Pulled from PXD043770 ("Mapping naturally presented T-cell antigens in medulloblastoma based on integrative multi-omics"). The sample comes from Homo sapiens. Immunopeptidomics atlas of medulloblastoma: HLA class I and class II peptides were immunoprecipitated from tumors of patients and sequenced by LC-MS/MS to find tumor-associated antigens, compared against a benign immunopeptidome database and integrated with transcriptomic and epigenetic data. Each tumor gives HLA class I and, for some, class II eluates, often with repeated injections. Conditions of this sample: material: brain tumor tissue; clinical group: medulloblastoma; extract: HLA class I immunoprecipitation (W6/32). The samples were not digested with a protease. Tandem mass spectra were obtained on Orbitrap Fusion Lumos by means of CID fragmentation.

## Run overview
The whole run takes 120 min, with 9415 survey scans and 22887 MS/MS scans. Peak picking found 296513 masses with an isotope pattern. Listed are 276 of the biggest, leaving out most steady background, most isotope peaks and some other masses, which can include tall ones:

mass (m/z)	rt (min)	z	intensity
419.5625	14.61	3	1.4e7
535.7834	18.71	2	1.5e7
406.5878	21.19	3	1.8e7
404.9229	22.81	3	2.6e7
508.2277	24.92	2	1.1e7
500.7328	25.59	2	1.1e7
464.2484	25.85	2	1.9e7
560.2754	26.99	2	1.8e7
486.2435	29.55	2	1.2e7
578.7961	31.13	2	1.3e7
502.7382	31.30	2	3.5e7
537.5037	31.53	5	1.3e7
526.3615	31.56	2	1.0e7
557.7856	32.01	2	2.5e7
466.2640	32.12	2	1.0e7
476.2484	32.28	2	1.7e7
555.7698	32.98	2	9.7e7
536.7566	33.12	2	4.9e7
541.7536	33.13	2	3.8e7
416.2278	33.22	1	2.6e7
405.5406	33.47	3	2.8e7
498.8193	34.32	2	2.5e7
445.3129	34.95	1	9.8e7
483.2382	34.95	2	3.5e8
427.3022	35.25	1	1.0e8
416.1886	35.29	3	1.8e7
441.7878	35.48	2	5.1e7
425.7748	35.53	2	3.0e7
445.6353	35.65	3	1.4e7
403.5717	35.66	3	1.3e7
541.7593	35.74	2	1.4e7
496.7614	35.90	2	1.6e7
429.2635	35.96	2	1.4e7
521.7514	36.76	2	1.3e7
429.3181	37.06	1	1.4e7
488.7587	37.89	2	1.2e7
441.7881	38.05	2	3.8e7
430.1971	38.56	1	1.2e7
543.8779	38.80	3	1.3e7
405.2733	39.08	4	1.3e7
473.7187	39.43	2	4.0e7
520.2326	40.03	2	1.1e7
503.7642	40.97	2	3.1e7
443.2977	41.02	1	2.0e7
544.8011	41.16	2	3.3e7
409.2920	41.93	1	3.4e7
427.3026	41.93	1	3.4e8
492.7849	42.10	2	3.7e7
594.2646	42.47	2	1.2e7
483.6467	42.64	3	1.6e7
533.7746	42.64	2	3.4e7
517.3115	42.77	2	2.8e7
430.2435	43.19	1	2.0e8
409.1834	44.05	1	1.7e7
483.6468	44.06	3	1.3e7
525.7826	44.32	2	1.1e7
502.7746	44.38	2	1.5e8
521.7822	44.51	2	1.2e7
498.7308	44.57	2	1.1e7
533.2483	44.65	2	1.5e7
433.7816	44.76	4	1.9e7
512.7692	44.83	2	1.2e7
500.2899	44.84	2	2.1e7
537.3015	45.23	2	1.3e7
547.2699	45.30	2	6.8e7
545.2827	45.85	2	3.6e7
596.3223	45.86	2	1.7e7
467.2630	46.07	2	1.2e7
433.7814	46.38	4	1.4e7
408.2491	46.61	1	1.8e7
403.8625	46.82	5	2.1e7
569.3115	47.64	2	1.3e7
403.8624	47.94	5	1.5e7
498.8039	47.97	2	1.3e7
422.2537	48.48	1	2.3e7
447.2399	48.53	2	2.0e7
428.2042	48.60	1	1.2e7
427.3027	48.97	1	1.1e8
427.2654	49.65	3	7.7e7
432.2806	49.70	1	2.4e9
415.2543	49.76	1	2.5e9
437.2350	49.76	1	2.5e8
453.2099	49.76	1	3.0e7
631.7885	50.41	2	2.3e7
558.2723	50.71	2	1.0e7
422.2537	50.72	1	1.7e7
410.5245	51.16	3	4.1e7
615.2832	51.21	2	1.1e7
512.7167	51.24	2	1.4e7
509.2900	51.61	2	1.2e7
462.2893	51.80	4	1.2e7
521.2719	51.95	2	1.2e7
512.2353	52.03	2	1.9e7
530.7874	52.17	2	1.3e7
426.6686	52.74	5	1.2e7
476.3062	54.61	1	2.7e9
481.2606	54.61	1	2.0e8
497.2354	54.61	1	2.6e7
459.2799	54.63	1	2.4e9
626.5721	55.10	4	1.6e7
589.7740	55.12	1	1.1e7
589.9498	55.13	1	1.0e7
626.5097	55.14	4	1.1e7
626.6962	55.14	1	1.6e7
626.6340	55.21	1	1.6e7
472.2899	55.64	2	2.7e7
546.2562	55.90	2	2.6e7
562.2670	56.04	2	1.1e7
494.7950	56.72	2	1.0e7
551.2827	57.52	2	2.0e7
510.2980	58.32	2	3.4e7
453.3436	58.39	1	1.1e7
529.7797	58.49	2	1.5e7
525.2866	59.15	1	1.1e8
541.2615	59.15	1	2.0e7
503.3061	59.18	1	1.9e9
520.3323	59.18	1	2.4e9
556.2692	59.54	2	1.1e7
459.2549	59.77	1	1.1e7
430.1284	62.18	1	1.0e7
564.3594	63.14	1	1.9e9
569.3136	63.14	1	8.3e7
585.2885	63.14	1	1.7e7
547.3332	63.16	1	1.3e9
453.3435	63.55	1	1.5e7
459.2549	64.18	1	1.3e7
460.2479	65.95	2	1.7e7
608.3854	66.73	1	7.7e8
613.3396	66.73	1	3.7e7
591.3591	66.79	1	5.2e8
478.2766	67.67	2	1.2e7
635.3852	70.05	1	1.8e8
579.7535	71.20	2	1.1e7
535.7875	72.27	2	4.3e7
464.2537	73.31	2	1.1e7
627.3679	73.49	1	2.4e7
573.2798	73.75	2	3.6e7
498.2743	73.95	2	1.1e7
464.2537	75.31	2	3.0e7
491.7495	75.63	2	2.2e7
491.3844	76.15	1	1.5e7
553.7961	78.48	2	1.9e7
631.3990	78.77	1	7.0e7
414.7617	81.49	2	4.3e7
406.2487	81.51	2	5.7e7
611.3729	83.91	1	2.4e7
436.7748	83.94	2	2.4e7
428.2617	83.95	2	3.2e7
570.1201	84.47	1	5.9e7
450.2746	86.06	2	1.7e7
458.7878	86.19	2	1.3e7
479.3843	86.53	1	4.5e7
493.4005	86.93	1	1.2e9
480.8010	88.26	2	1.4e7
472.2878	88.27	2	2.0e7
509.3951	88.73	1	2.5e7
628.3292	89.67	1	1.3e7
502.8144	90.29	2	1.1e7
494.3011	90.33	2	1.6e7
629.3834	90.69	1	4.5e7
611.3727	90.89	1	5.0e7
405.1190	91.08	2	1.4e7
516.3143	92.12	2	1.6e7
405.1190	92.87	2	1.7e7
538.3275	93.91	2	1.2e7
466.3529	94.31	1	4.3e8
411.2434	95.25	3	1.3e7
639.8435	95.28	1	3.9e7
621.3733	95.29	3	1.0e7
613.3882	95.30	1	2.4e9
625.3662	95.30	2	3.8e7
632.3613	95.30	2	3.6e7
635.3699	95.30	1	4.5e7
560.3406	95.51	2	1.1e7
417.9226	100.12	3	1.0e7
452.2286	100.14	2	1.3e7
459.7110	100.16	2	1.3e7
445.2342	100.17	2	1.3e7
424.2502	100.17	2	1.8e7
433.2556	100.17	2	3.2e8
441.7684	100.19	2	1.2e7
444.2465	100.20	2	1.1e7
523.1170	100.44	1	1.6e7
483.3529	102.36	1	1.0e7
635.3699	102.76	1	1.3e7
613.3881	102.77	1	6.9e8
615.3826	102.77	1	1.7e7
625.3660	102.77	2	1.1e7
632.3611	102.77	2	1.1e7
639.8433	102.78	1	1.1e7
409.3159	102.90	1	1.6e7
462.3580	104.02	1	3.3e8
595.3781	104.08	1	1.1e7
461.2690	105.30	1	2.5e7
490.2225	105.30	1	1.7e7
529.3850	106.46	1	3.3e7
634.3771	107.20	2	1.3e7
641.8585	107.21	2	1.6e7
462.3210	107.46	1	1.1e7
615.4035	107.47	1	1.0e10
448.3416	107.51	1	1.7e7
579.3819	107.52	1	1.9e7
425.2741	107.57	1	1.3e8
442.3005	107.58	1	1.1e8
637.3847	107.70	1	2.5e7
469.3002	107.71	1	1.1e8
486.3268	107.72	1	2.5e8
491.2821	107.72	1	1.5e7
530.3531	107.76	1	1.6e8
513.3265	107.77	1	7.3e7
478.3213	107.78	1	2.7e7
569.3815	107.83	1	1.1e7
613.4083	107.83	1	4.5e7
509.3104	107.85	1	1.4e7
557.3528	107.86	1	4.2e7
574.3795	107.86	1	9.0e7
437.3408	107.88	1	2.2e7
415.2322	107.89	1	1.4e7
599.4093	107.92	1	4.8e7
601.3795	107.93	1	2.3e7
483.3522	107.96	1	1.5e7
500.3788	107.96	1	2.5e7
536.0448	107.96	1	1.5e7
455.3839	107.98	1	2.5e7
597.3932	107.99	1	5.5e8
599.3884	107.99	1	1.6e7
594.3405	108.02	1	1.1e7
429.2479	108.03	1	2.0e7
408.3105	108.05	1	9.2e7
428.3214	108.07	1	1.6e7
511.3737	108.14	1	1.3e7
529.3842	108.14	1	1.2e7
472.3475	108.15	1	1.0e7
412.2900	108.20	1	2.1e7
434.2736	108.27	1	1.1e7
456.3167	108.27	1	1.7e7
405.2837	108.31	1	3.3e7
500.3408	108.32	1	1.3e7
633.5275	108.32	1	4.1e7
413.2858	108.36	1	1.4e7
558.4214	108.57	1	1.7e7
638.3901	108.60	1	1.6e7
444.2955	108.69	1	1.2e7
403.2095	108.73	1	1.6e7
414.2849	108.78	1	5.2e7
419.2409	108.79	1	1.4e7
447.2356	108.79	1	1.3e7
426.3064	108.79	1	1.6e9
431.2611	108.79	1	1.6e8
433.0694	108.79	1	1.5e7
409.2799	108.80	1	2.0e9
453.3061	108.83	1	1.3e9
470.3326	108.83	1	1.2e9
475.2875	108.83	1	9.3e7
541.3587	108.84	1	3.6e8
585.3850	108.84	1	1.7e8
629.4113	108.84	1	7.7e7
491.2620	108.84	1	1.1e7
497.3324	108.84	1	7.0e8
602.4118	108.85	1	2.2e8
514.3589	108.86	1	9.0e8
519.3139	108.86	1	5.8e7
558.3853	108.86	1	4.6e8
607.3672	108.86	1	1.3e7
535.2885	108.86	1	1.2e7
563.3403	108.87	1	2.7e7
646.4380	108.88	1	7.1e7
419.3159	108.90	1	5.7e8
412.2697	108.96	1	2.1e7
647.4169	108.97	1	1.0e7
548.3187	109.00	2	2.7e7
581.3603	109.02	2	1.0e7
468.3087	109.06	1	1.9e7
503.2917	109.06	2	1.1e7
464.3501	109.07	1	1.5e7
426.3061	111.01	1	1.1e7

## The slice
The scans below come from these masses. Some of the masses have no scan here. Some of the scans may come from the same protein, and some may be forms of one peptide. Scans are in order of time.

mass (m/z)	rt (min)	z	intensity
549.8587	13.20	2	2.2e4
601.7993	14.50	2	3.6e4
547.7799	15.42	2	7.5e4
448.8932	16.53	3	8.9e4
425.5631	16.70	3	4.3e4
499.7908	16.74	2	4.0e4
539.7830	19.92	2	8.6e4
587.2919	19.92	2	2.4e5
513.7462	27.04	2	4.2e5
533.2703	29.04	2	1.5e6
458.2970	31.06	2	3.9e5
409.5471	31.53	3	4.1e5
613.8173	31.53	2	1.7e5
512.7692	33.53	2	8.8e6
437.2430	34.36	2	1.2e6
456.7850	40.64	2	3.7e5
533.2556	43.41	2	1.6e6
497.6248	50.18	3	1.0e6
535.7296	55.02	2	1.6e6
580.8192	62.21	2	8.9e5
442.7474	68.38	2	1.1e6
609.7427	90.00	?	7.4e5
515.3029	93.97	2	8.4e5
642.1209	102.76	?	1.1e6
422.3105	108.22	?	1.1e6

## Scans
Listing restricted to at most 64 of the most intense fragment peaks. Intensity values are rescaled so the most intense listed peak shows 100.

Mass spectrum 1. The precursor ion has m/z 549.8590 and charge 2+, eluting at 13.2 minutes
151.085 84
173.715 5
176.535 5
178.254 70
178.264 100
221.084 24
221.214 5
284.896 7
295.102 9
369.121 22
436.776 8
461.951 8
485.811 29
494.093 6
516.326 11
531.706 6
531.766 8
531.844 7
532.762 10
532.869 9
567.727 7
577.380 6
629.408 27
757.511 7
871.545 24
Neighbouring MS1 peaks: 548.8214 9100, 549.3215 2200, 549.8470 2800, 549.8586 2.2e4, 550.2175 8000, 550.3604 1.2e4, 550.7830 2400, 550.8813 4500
Fragment ions: 516.326 is y4; 629.408 is y5 +I; 757.511 is y6 +K; 871.545 is y7 +N; 485.811 is y8^2+ +V
Peptide: KVNKIVKNR (99%)

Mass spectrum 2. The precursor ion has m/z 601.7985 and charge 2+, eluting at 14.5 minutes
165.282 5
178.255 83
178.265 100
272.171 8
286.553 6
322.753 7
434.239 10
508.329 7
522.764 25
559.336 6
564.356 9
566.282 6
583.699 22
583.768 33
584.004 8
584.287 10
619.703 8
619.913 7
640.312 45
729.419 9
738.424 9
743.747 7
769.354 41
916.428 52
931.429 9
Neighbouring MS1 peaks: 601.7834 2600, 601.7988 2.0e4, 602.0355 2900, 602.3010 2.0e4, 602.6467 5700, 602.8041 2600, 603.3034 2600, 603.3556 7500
Fragment ions: 272.171 is y2 +PR; 640.312 is y6; 769.354 is y7 +E; 916.428 is y8 +F; 522.764 is y9^2+ +K; 566.282 is y10^2+ +S; 434.239 is b4; 931.429 is b9
Peptide: ASKFESGSHPR (99%)

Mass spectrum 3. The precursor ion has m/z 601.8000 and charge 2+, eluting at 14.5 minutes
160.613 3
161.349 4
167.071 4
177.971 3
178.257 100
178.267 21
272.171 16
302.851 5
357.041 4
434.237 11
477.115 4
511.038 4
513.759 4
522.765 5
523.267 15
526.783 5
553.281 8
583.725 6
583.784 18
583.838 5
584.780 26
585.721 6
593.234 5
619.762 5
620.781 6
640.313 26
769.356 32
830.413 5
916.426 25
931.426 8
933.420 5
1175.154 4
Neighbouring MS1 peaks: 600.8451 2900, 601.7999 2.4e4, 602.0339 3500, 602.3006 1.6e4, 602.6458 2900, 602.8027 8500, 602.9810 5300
The same precursor as scan 2 and at about the same time. The peaks in common include scan 2's b4, b9, y2, y6, y7, y8 and y9^2+.
Fragment ions: 272.171 is y2 +PR; 553.281 is y5 +GSH; 640.313 is y6 +S; 769.356 is y7 +E; 916.426 is y8 +F; 522.765 is y9^2+ +K; 434.237 is b4; 931.426 is b9; 513.759 is y9-H2O^2+
Peptide: ASKFESGSHPR (99%)

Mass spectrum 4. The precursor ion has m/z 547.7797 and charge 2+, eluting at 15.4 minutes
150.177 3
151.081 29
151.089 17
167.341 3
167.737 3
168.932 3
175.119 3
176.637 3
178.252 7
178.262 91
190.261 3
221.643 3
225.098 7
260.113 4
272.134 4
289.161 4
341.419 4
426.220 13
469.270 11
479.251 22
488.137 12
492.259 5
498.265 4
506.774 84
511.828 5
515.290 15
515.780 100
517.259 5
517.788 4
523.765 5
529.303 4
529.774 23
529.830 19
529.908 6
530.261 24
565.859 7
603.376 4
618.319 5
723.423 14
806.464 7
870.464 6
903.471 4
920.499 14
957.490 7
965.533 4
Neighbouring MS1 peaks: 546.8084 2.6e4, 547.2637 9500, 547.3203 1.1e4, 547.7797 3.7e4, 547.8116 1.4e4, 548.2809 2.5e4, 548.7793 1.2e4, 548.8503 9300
Fragment ions: 175.119 is y1 +R; 289.161 is y2 +N; 426.220 is y3 +H; 723.423 is y6 +ALI; 870.464 is y7 +M(ox); 957.490 is y8 +S; 479.251 is y8^2+; 225.098 is b2 +HS; 272.134 is y2-NH3; 806.464 is y7-CH4SO; 492.259 is b5-CH4SO; 515.780 is p-CH4SO^2+
Peptide: HSM(ox)ALIHNR (90%)

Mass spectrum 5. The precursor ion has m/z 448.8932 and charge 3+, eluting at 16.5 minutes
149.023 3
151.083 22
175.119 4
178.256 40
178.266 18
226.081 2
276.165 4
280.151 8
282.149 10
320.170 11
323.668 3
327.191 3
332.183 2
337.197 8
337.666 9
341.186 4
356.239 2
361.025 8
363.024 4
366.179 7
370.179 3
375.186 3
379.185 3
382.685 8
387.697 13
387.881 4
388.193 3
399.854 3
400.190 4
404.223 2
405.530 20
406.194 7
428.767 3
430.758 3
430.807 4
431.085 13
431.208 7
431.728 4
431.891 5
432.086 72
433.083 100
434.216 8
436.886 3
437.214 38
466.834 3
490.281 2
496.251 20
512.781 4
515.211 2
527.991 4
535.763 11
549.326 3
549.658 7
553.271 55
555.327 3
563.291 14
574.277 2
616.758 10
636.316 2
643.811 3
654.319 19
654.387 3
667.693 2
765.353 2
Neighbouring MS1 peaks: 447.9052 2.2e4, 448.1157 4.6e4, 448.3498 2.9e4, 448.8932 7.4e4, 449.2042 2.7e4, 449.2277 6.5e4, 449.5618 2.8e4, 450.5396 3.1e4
Fragment ions: 175.119 is y1 +R; 276.165 is y2 +T; 496.251 is y4 +GY; 553.271 is y5 +G; 654.319 is y6 +T; 320.170 is b2 +RY; 563.291 is b4 +KD; 282.149 is b4^2+; 765.353 is y7-NH3; 382.685 is y7-H2O^2+; 337.666 is b5-NH3^2+; 387.697 is b6-H2O^2+; 388.193 is b6-NH3^2+
Peptide: RYKDQTGGYTR (99%)

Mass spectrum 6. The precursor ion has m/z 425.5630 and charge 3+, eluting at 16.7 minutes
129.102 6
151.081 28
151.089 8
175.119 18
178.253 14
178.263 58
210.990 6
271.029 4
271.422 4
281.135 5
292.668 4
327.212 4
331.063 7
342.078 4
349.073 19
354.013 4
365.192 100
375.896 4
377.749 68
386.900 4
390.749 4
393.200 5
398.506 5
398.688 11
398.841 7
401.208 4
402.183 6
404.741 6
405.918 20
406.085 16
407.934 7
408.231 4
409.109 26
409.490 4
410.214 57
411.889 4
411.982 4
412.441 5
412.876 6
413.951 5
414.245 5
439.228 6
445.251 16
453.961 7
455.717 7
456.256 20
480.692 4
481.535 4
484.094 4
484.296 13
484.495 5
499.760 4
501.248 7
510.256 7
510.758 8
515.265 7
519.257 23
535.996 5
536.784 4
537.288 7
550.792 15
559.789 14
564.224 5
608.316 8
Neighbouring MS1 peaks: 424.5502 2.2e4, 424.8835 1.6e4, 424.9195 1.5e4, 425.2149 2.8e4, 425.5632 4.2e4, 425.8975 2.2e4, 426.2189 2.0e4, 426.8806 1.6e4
Fragment ions: 175.119 is y1 +R; 445.251 is y4 +AQA; 410.214 is y7^2+ +MSR; 510.256 is y9^2+ +AE; 559.789 is y10^2+ +V; 327.212 is b3 +RVA; 456.256 is b4 +E; 515.265 is b9^2+; 292.668 is y5-NH3^2+; 401.208 is y7-H2O^2+; 501.248 is y9-H2O^2+; 439.228 is b4-NH3; 510.758 is y9^2+ isotope
Peptide: RVAEMSRAQAR (99%)

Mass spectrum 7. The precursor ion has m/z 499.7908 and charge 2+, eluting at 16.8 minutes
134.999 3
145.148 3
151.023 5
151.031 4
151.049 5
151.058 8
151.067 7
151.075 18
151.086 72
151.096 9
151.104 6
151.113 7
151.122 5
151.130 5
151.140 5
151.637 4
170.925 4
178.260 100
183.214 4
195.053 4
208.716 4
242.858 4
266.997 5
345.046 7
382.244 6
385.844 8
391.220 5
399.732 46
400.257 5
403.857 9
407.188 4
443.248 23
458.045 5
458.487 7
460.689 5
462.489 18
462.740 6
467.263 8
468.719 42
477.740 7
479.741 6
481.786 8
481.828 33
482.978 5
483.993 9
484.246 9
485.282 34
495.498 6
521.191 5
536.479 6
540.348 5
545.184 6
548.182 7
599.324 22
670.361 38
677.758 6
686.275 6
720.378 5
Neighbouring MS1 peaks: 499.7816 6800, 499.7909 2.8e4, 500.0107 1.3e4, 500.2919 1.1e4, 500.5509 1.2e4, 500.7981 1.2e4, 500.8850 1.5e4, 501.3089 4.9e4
Fragment ions: 485.282 is y4; 599.324 is y5 +N; 670.361 is y6 +A; 399.732 is y7^2+ +K; 443.248 is y8^2+ +S; 400.257 is b4; 391.220 is y7-NH3^2+; 382.244 is b4-H2O
Peptide: ISKANPVNR (98%)

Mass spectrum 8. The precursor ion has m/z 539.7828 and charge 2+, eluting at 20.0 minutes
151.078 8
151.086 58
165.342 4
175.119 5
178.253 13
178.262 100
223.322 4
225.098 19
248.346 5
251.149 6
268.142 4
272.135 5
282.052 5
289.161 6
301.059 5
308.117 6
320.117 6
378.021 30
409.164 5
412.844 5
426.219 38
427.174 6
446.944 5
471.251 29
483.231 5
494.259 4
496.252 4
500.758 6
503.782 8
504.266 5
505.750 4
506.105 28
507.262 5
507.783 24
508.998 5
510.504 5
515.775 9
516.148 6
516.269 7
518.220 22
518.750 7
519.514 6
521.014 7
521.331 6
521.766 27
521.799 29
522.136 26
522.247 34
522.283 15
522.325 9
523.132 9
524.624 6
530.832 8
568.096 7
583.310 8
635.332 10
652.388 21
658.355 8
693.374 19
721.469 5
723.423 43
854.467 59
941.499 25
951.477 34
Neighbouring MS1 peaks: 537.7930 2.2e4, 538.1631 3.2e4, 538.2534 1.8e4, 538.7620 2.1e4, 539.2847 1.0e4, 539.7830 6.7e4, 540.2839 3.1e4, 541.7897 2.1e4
Compared with scan 4, this peptide measures about 15.99 Da lighter. Shared peaks include that scan's b2, y1, y2, y3 and y6. Shifted by that mass, divided by the ion's charge: that scan's y7 to 854.467, y8 to 941.499, y8^2+ to 471.251.
Fragment ions: 175.119 is y1 +R; 289.161 is y2 +N; 426.219 is y3 +H; 652.388 is y5 +LI; 723.423 is y6 +A; 854.467 is y7 +M; 941.499 is y8 +S; 471.251 is y8^2+; 225.098 is b2 +HS; 427.174 is b4 +MA; 272.135 is y2-NH3; 409.164 is b4-H2O; 522.247 is b5-H2O; 635.332 is b6-H2O
Peptide: HSMALIHNR (99%)

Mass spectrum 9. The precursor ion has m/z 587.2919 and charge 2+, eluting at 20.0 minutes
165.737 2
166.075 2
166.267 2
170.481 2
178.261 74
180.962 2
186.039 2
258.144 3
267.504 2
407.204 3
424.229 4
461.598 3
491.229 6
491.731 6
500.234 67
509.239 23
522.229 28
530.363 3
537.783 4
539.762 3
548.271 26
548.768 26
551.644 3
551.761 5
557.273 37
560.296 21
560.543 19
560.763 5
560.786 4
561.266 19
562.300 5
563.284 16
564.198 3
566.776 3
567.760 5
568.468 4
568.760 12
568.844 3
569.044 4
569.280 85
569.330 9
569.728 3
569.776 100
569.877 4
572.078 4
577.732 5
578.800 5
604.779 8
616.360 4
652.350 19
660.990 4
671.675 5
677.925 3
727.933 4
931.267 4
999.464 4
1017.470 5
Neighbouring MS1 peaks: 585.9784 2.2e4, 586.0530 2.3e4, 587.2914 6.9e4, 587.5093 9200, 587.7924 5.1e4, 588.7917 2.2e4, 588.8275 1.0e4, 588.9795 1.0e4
Fragment ions: 652.350 is y5; 1017.470 is y8 +YSD; 509.239 is y8^2+; 407.204 is b3 +RYS; 522.229 is b4 +D; 999.464 is b8; 500.234 is b8^2+; 491.229 is b8-H2O^2+; 491.731 is b8-H2O^2+ isotope
Peptide: RYSDRFSSR (90%)

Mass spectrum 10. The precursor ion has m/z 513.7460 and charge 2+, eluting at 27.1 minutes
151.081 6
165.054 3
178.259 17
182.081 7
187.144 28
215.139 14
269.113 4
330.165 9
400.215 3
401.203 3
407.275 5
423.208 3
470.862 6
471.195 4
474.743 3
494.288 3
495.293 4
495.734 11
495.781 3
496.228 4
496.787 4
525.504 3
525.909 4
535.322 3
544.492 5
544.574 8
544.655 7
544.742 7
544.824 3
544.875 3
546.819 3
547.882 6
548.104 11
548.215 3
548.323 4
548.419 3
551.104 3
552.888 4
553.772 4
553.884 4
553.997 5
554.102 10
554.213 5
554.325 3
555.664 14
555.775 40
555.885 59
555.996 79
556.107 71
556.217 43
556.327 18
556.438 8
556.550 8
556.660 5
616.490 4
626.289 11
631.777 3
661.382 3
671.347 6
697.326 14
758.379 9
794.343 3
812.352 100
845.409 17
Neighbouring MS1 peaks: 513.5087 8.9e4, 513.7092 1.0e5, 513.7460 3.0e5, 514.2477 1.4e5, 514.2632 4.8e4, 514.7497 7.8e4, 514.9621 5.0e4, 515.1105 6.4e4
Fragment ions: 182.081 is y1 +Y; 269.113 is y2 +S; 626.289 is y5 +NRS; 697.326 is y6 +A; 812.352 is y7 +D; 215.139 is b2 +TL; 330.165 is b3 +D; 401.203 is b4 +A; 671.347 is b6 +NR; 758.379 is b7 +S; 845.409 is b8 +S; 423.208 is b8^2+; 794.343 is y7-H2O; 187.144 is a2
Peptide: TLDANRSSY (99%)

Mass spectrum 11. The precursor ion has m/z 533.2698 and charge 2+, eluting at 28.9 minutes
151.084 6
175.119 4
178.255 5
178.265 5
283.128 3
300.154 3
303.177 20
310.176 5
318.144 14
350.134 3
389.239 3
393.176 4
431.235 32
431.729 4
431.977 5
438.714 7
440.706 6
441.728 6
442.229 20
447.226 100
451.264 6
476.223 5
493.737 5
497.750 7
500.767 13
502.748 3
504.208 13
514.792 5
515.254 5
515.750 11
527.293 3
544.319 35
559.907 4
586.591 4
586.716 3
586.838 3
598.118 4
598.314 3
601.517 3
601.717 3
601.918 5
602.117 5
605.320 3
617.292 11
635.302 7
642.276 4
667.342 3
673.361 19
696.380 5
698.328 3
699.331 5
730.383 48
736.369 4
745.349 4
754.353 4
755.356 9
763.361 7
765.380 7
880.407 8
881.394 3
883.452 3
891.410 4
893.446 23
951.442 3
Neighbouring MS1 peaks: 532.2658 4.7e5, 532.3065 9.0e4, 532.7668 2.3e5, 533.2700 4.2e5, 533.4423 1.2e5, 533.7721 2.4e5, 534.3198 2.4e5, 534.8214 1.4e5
Fragment ions: 175.119 is y1 +R; 303.177 is y2 +Q; 431.235 is y3 +Q; 544.319 is y4 +L; 673.361 is y5 +E; 730.383 is y6 +G; 893.446 is y7 +Y; 447.226 is y7^2+; 497.750 is y8^2+ +T; 393.176 is b4; 635.302 is b6 +EL; 763.361 is b7 +Q; 527.293 is y4-NH3; 438.714 is y7-NH3^2+; 318.144 is b3-H2O; 504.208 is b5-H2O; 617.292 is b6-H2O; 745.349 is b7-H2O; 300.154 is internal-GEL; 350.134 is internal-YGE
Peptide: ATYGELQQR (99%)

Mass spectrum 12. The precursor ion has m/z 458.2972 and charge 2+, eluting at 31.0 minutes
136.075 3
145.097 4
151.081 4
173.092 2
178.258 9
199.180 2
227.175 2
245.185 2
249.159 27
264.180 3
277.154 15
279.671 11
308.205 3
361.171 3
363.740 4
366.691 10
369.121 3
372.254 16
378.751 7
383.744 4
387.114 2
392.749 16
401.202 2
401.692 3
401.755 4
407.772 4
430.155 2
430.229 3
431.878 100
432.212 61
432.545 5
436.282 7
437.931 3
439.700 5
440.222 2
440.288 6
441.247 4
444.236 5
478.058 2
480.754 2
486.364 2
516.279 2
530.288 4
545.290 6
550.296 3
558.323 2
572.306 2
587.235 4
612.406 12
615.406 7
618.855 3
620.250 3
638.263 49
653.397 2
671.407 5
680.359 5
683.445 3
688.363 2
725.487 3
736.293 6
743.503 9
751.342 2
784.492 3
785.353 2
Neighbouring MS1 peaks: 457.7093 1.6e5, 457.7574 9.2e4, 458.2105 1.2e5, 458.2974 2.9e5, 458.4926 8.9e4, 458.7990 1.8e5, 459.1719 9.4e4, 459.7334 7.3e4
Fragment ions: 245.185 is y2 +LL; 486.364 is y4 +KL; 615.406 is y5 +E; 308.205 is y5^2+; 743.503 is y6 +K; 372.254 is y6^2+; 407.772 is y7^2+ +A; 173.092 is b2 +TA; 430.229 is b4 +KE; 558.323 is b5 +K; 671.407 is b6 +L; 784.492 is b7 +L; 392.749 is b7^2+; 227.175 is y2-H2O; 725.487 is y6-H2O; 363.740 is y6-NH3^2+; 653.397 is b6-H2O; 383.744 is b7-H2O^2+; 145.097 is a2
Peptide: TAKEKLLL (99%)

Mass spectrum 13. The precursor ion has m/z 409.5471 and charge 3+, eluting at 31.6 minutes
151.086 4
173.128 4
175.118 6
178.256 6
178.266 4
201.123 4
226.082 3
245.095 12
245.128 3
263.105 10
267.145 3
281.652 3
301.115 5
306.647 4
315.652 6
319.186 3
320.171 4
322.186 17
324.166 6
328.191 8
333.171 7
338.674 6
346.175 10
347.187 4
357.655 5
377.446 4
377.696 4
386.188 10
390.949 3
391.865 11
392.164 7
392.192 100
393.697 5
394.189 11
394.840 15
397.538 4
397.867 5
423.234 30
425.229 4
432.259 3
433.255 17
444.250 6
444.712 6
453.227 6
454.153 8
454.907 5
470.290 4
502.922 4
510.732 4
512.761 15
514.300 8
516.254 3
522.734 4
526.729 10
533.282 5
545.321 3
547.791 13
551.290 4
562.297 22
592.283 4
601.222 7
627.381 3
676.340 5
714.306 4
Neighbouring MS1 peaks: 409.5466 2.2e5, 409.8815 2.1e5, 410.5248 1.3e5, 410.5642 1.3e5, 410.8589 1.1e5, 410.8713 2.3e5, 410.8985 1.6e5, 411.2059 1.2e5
Fragment ions: 175.118 is y1 +R; 322.186 is y2 +F; 423.234 is y3 +T; 551.290 is y4 +Q; 333.171 is y5^2+ +N; 320.171 is b2 +RY; 433.255 is b3 +L; 562.297 is b4 +E; 281.652 is b4^2+; 676.340 is b5 +N; 338.674 is b5^2+; 453.227 is b7^2+ +QT; 533.282 is y4-H2O; 267.145 is y4-H2O^2+; 324.166 is y5-H2O^2+; 393.697 is b6-H2O^2+; 394.189 is b6-NH3^2+; 444.712 is b7-NH3^2+
Peptide: RYLENQTFR (99%)

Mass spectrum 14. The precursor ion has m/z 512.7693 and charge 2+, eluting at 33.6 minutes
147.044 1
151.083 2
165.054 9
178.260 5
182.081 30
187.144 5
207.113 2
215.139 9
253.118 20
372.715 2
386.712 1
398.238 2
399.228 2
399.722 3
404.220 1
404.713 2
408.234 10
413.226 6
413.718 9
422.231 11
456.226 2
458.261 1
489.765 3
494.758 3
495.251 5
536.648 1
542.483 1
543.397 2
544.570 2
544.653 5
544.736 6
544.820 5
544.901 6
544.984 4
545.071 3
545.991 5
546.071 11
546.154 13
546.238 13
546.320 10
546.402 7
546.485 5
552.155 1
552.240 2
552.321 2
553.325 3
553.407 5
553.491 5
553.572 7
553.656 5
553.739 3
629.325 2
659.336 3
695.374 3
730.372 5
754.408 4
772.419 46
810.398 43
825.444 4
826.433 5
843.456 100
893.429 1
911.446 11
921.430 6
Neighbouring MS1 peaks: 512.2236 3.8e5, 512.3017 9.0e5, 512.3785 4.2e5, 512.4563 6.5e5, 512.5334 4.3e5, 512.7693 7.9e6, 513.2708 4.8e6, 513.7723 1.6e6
Fragment ions: 182.081 is y1 +Y; 253.118 is y2 +A; 695.374 is y6; 810.398 is y7 +D; 911.446 is y8 +T; 456.226 is y8^2+; 215.139 is b2 +IT; 458.261 is b4 +DK; 659.336 is b6 +NS; 772.419 is b7 +L; 386.712 is b7^2+; 843.456 is b8 +A; 422.231 is b8^2+; 893.429 is y8-H2O; 754.408 is b7-H2O; 825.444 is b8-H2O; 826.433 is b8-NH3; 413.226 is b8-H2O^2+; 413.718 is b8-NH3^2+; 187.144 is a2
Peptide: ITDKNSLAY (99%)

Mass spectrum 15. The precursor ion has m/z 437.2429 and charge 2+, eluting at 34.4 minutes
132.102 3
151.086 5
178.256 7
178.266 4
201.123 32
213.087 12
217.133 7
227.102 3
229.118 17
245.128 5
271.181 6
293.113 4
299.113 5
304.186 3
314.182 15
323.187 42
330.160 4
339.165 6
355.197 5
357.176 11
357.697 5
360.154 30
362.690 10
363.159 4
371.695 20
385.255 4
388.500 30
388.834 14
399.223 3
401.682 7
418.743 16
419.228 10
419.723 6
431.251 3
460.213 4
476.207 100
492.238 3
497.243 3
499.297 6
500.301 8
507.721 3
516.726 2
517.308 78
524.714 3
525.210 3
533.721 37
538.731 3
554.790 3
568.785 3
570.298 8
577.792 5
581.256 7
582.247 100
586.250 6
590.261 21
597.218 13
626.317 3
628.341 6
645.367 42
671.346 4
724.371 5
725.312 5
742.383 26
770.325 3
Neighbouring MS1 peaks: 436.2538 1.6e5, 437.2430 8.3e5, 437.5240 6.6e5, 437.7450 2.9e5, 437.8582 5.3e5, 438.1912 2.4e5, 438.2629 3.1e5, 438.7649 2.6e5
Fragment ions: 132.102 is y1 +L; 304.186 is y3 +TA; 517.308 is y5 +GR; 645.367 is y6 +Q; 323.187 is y6^2+; 229.118 is b2 +DL; 357.176 is b3 +Q; 570.298 is b5 +GR; 671.346 is b6 +T; 742.383 is b7 +A; 371.695 is b7^2+; 499.297 is y5-H2O; 628.341 is y6-NH3; 314.182 is y6-H2O^2+; 339.165 is b3-H2O; 724.371 is b7-H2O; 362.690 is b7-H2O^2+; 201.123 is a2
Peptide: DLQGRTAL (98%)

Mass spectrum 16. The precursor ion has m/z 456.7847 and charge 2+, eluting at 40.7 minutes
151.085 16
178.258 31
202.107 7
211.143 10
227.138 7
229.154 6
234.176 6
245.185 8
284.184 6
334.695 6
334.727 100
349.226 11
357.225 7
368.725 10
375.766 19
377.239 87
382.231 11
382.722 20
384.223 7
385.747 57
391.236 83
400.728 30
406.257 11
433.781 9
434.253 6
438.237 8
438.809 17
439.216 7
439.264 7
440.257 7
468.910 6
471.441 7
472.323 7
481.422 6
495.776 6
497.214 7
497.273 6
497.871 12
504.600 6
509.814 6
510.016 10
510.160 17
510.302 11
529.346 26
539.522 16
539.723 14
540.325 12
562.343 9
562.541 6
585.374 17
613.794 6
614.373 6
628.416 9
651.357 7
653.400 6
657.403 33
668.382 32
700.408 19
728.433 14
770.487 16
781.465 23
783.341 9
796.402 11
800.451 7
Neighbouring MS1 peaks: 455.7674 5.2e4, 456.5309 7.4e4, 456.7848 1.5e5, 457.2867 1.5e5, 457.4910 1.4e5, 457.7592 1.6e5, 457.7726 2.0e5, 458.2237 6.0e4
Fragment ions: 245.185 is y2 +LL; 529.346 is y4 +RQ; 657.403 is y5 +Q; 770.487 is y6 +L; 385.747 is y6^2+; 384.223 is b4; 540.325 is b5 +R; 668.382 is b6 +Q; 334.695 is b6^2+; 781.465 is b7 +L; 391.236 is b7^2+; 651.357 is b6-NH3; 382.231 is b7-H2O^2+; 382.722 is b7-NH3^2+
Peptide: AALQRQLL (99%)

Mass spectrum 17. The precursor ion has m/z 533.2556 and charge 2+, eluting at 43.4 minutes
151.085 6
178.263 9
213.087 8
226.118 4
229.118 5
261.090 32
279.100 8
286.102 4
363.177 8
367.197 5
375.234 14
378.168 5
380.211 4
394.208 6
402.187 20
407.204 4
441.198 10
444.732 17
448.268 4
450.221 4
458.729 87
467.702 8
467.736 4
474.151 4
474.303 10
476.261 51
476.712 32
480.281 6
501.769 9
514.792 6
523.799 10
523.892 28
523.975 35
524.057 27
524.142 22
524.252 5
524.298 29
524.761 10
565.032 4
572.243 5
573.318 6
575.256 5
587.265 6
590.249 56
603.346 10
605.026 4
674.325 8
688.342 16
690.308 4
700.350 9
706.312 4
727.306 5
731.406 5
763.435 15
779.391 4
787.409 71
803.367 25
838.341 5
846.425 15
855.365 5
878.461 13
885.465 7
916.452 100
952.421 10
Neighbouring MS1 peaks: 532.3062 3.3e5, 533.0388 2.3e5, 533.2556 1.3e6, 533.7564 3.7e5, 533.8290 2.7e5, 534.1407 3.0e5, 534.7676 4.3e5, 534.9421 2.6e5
Fragment ions: 279.100 is y2 +EM; 378.168 is y3 +V; 590.249 is y5 +PD; 727.306 is y6 +H; 855.365 is y7 +Q; 952.421 is y8 +P; 476.712 is y8^2+; 476.261 is b4; 573.318 is b5 +P; 688.342 is b6 +D; 787.409 is b7 +V; 394.208 is b7^2+; 916.452 is b8 +E; 458.729 is b8^2+; 261.090 is y2-H2O; 572.243 is y5-H2O; 838.341 is y7-NH3; 467.702 is y8-H2O^2+; 450.221 is b8-NH3^2+; 448.268 is a4; 524.252 is p-H2O^2+; 213.087 is internal-PD; 226.118 is internal-PQ; 229.118 is internal-VE; 363.177 is internal-PQH; 441.198 is internal-PDVE; 575.256 is internal-PQHPD; 674.325 is internal-PQHPDV
Peptide: LPQHPDVEM (99%)
Probable second peptide in the scan: STDPSVLGKY (2+, m/z 533.77): 367.197 is y3; 480.281 is y4; 587.265 is b6; 700.350 is b7; 763.435 is y7; 878.461 is y8; 885.465 is b9

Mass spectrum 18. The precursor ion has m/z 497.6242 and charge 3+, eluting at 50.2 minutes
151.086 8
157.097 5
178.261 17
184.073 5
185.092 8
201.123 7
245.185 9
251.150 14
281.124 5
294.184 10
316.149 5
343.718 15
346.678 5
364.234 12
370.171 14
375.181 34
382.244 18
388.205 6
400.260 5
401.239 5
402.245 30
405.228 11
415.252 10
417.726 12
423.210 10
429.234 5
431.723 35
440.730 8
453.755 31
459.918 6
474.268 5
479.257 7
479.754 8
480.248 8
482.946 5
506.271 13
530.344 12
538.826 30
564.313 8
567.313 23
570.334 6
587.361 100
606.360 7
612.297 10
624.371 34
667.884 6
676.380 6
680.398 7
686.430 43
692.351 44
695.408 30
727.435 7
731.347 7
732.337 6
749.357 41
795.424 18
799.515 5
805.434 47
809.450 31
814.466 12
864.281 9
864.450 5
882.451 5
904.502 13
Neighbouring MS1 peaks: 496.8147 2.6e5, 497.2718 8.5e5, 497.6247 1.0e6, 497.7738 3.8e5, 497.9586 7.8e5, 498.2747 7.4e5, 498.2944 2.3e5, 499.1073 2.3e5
Fragment ions: 402.245 is y3 +INR; 530.344 is y4 +K; 587.361 is y5 +G; 294.184 is y5^2+; 686.430 is y6 +V; 343.718 is y6^2+; 799.515 is y7 +L; 400.260 is y7^2+; 667.884 is y11^2+; 405.228 is b3 +RTF; 506.271 is b4 +T; 692.351 is b5 +W; 346.678 is b5^2+; 805.434 is b6 +L; 904.502 is b7 +V; 570.334 is y5-NH3
Peptide: RTFTWLVGKINR (99%)
Probable second peptide in the scan: SPNAEIHIL (2+, m/z 497.27): 185.092 is b2; 245.185 is y2; 370.171 is b4; 382.244 is y3; 612.297 is b6; 624.371 is y5; 695.408 is y6; 749.357 is b7; 809.450 is y7

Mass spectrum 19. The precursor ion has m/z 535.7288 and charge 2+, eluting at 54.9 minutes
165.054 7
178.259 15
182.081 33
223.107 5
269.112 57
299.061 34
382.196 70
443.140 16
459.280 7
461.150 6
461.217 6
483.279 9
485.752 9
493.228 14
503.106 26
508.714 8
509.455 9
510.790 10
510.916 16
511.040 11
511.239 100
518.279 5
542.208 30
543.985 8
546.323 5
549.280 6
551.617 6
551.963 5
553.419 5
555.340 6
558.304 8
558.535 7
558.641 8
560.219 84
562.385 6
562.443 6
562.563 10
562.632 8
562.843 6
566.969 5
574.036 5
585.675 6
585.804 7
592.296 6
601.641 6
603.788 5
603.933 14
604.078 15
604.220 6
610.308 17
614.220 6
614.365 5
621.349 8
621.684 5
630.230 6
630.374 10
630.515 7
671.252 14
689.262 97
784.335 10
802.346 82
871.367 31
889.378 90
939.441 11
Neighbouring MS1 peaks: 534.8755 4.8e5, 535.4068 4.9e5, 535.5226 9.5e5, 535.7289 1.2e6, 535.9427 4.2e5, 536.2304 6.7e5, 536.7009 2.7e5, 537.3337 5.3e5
Fragment ions: 182.081 is y1 +Y; 269.112 is y2 +S; 382.196 is y3 +L; 511.239 is y4 +E; 610.308 is y5 +V; 461.150 is b4; 560.219 is b5 +V; 689.262 is b6 +E; 802.346 is b7 +L; 889.378 is b8 +S; 493.228 is y4-H2O; 592.296 is y5-H2O; 443.140 is b4-H2O; 542.208 is b5-H2O; 671.252 is b6-H2O; 784.335 is b7-H2O; 871.367 is b8-H2O
Peptide: ESDEVELSY (99%)

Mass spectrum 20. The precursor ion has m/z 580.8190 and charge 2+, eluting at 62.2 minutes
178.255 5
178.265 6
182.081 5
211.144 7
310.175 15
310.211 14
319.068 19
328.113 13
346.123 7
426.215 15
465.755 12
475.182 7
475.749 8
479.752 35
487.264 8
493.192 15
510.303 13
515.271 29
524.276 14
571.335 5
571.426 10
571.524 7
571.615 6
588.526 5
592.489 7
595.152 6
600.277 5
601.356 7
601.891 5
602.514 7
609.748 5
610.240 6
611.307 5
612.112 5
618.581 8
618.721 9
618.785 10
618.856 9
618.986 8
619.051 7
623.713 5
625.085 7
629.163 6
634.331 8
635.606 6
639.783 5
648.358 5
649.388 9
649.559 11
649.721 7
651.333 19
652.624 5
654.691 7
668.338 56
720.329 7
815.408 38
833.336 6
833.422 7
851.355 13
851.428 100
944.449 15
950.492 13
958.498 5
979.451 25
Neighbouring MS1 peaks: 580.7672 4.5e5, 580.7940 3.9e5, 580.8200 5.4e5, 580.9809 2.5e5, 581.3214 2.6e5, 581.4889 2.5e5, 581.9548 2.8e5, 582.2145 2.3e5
Fragment ions: 510.303 is y5; 851.428 is y8 +PED; 426.215 is y8^2+; 950.492 is y9 +V; 475.749 is y9^2+; 524.276 is y10^2+ +P; 211.144 is b2 +IP; 310.211 is b3 +V; 651.333 is b6 +PED; 958.498 is b9 +IGH; 479.752 is b9^2+; 515.271 is b10^2+ +A; 833.422 is y8-H2O
Peptide: IPVPEDIGHAL (99%)
Probable second peptide in the scan: DTEFPNFKY (2+, m/z 580.77): 182.081 is y1; 310.175 is y2; 346.123 is b3; 493.192 is b4; 668.338 is y5; 815.408 is y6; 851.355 is b7; 944.449 is y7; 979.451 is b8

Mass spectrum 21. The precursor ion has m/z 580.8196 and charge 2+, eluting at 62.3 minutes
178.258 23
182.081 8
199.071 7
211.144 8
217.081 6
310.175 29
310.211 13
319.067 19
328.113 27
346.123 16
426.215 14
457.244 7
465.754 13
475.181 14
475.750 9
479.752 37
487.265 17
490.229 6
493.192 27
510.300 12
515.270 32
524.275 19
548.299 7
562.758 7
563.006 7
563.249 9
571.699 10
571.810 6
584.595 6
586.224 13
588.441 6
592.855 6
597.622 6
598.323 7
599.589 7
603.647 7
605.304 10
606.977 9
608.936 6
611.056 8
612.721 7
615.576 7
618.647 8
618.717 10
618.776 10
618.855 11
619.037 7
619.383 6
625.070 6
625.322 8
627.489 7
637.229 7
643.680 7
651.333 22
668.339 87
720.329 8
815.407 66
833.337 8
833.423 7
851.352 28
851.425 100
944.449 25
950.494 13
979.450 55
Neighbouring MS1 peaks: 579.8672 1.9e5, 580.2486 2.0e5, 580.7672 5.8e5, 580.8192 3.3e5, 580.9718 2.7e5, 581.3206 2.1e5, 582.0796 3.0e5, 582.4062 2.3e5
The same precursor as scan 20 and at about the same time. The peaks in common include that scan's b9^2+, b10^2+, y5, y8, y8^2+, y9, y9^2+ and y10^2+.
Fragment ions: 510.300 is y5; 851.425 is y8 +PED; 426.215 is y8^2+; 950.494 is y9 +V; 475.750 is y9^2+; 524.275 is y10^2+ +P; 211.144 is b2 +IP; 310.211 is b3 +V; 651.333 is b6 +PED; 479.752 is b9^2+ +IGH; 515.270 is b10^2+ +A; 571.810 is p-H2O^2+
Peptide: IPVPEDIGHAL (99%)
Probable second peptide in the scan: DTEFPNFKY (2+, m/z 580.77): 182.081 is y1; 217.081 is b2; 310.175 is y2; 346.123 is b3; 457.244 is y3; 493.192 is b4; 668.339 is y5; 815.407 is y6; 851.352 is b7; 944.449 is y7; 979.450 is b8

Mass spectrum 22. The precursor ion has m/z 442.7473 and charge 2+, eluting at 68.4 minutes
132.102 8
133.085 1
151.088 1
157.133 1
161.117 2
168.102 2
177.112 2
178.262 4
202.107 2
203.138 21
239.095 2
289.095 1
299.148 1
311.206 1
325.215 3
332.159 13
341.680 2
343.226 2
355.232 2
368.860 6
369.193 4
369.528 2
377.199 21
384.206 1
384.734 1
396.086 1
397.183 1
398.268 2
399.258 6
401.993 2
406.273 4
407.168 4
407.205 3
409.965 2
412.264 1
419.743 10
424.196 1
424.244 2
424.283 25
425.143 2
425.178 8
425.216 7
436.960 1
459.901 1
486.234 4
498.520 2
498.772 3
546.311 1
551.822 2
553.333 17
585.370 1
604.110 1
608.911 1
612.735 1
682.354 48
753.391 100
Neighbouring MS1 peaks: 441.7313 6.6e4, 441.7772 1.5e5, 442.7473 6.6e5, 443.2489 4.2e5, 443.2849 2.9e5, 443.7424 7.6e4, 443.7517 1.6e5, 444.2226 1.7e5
Fragment ions: 132.102 is y1 +L; 203.138 is y2 +A; 399.258 is y4 +PV; 553.333 is y6 +PG; 332.159 is b3 +FPS; 486.234 is b5 +PG; 682.354 is b7 +PV; 753.391 is b8 +A
Peptide: FPSPGPVAL (98%)

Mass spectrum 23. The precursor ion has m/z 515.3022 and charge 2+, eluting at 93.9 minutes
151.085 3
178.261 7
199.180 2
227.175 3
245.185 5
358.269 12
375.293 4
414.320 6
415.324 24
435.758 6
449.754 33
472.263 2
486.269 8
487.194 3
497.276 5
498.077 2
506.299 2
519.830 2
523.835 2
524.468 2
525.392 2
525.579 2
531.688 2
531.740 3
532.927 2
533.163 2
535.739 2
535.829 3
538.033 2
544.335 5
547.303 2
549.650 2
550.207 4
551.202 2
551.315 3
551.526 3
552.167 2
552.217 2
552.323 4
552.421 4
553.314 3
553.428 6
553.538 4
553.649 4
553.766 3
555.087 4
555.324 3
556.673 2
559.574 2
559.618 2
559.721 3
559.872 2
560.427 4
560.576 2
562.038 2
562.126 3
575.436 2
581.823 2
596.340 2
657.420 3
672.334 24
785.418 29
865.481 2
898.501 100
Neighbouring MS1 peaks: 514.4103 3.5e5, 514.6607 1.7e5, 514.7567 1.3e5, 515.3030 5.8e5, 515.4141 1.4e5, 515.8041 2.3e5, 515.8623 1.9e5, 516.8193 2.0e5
Fragment ions: 245.185 is y2 +IL; 358.269 is y3 +L; 544.335 is y5 +GE; 657.420 is y6 +I; 486.269 is b4; 672.334 is b6 +GE; 785.418 is b7 +L; 898.501 is b8 +I; 227.175 is y2-H2O; 506.299 is p-H2O^2+
Peptide: FPQIGELIL (95%)

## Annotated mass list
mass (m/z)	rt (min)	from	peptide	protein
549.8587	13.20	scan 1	KVNKIVKNR	KIF2A
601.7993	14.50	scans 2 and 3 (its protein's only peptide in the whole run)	ASKFESGSHPR	GUCY1A2 (rests on one peptide)
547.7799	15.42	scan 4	HSM(ox)ALIHNR	MCM4
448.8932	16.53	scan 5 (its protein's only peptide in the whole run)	RYKDQTGGYTR	MRPL17 (rests on one peptide)
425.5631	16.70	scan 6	RVAEMSRAQAR	PLEC
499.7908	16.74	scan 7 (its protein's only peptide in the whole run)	ISKANPVNR	MTMR6 (rests on one peptide)
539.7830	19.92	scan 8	HSMALIHNR	MCM4
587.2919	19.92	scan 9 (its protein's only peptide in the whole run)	RYSDRFSSR	SRSF5 (rests on one peptide)
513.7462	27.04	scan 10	TLDANRSSY	FSCN1
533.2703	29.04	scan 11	ATYGELQQR	PLEC
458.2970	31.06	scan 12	TAKEKLLL	PLEC
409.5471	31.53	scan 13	RYLENQTFR	KIF2A
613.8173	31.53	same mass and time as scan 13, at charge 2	RYLENQTFR	KIF2A
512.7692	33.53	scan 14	ITDKNSLAY	CWC22
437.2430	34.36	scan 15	DLQGRTAL	UACA (or a close relative)
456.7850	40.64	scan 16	AALQRQLL	PLEC
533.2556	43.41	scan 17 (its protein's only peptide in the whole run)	LPQHPDVEM	UBE2Q1 (rests on one peptide)
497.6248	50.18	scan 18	RTFTWLVGKINR	MYO1C
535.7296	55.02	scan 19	ESDEVELSY	HNRNPU
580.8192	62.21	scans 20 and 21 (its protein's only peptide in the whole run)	IPVPEDIGHAL	CNTN2 (rests on one peptide)
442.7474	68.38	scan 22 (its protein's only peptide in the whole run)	FPSPGPVAL	PLSCR3 (rests on one peptide)
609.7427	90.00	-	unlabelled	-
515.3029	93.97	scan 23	FPQIGELIL	CWC22
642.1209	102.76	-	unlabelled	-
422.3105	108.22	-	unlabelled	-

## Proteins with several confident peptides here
- Scans 1 and 13: 2 peptides of Kinesin-like protein KIF2A (KIF2A, O00139). These scans cover residues 87-95 and 267-275 of its 706 residues.
- Scans 6, 11, 12 and 16: 4 peptides of Plectin (PLEC, Q15149). These scans cover residues 296-303, 2525-2535, 2851-2858 and 3327-3335 of its 4684 residues.
- Scans 14 and 23: 2 peptides of Pre-mRNA-splicing factor CWC22 homolog (CWC22, Q9HCG8). These scans cover residues 146-154 and 226-234 of its 908 residues.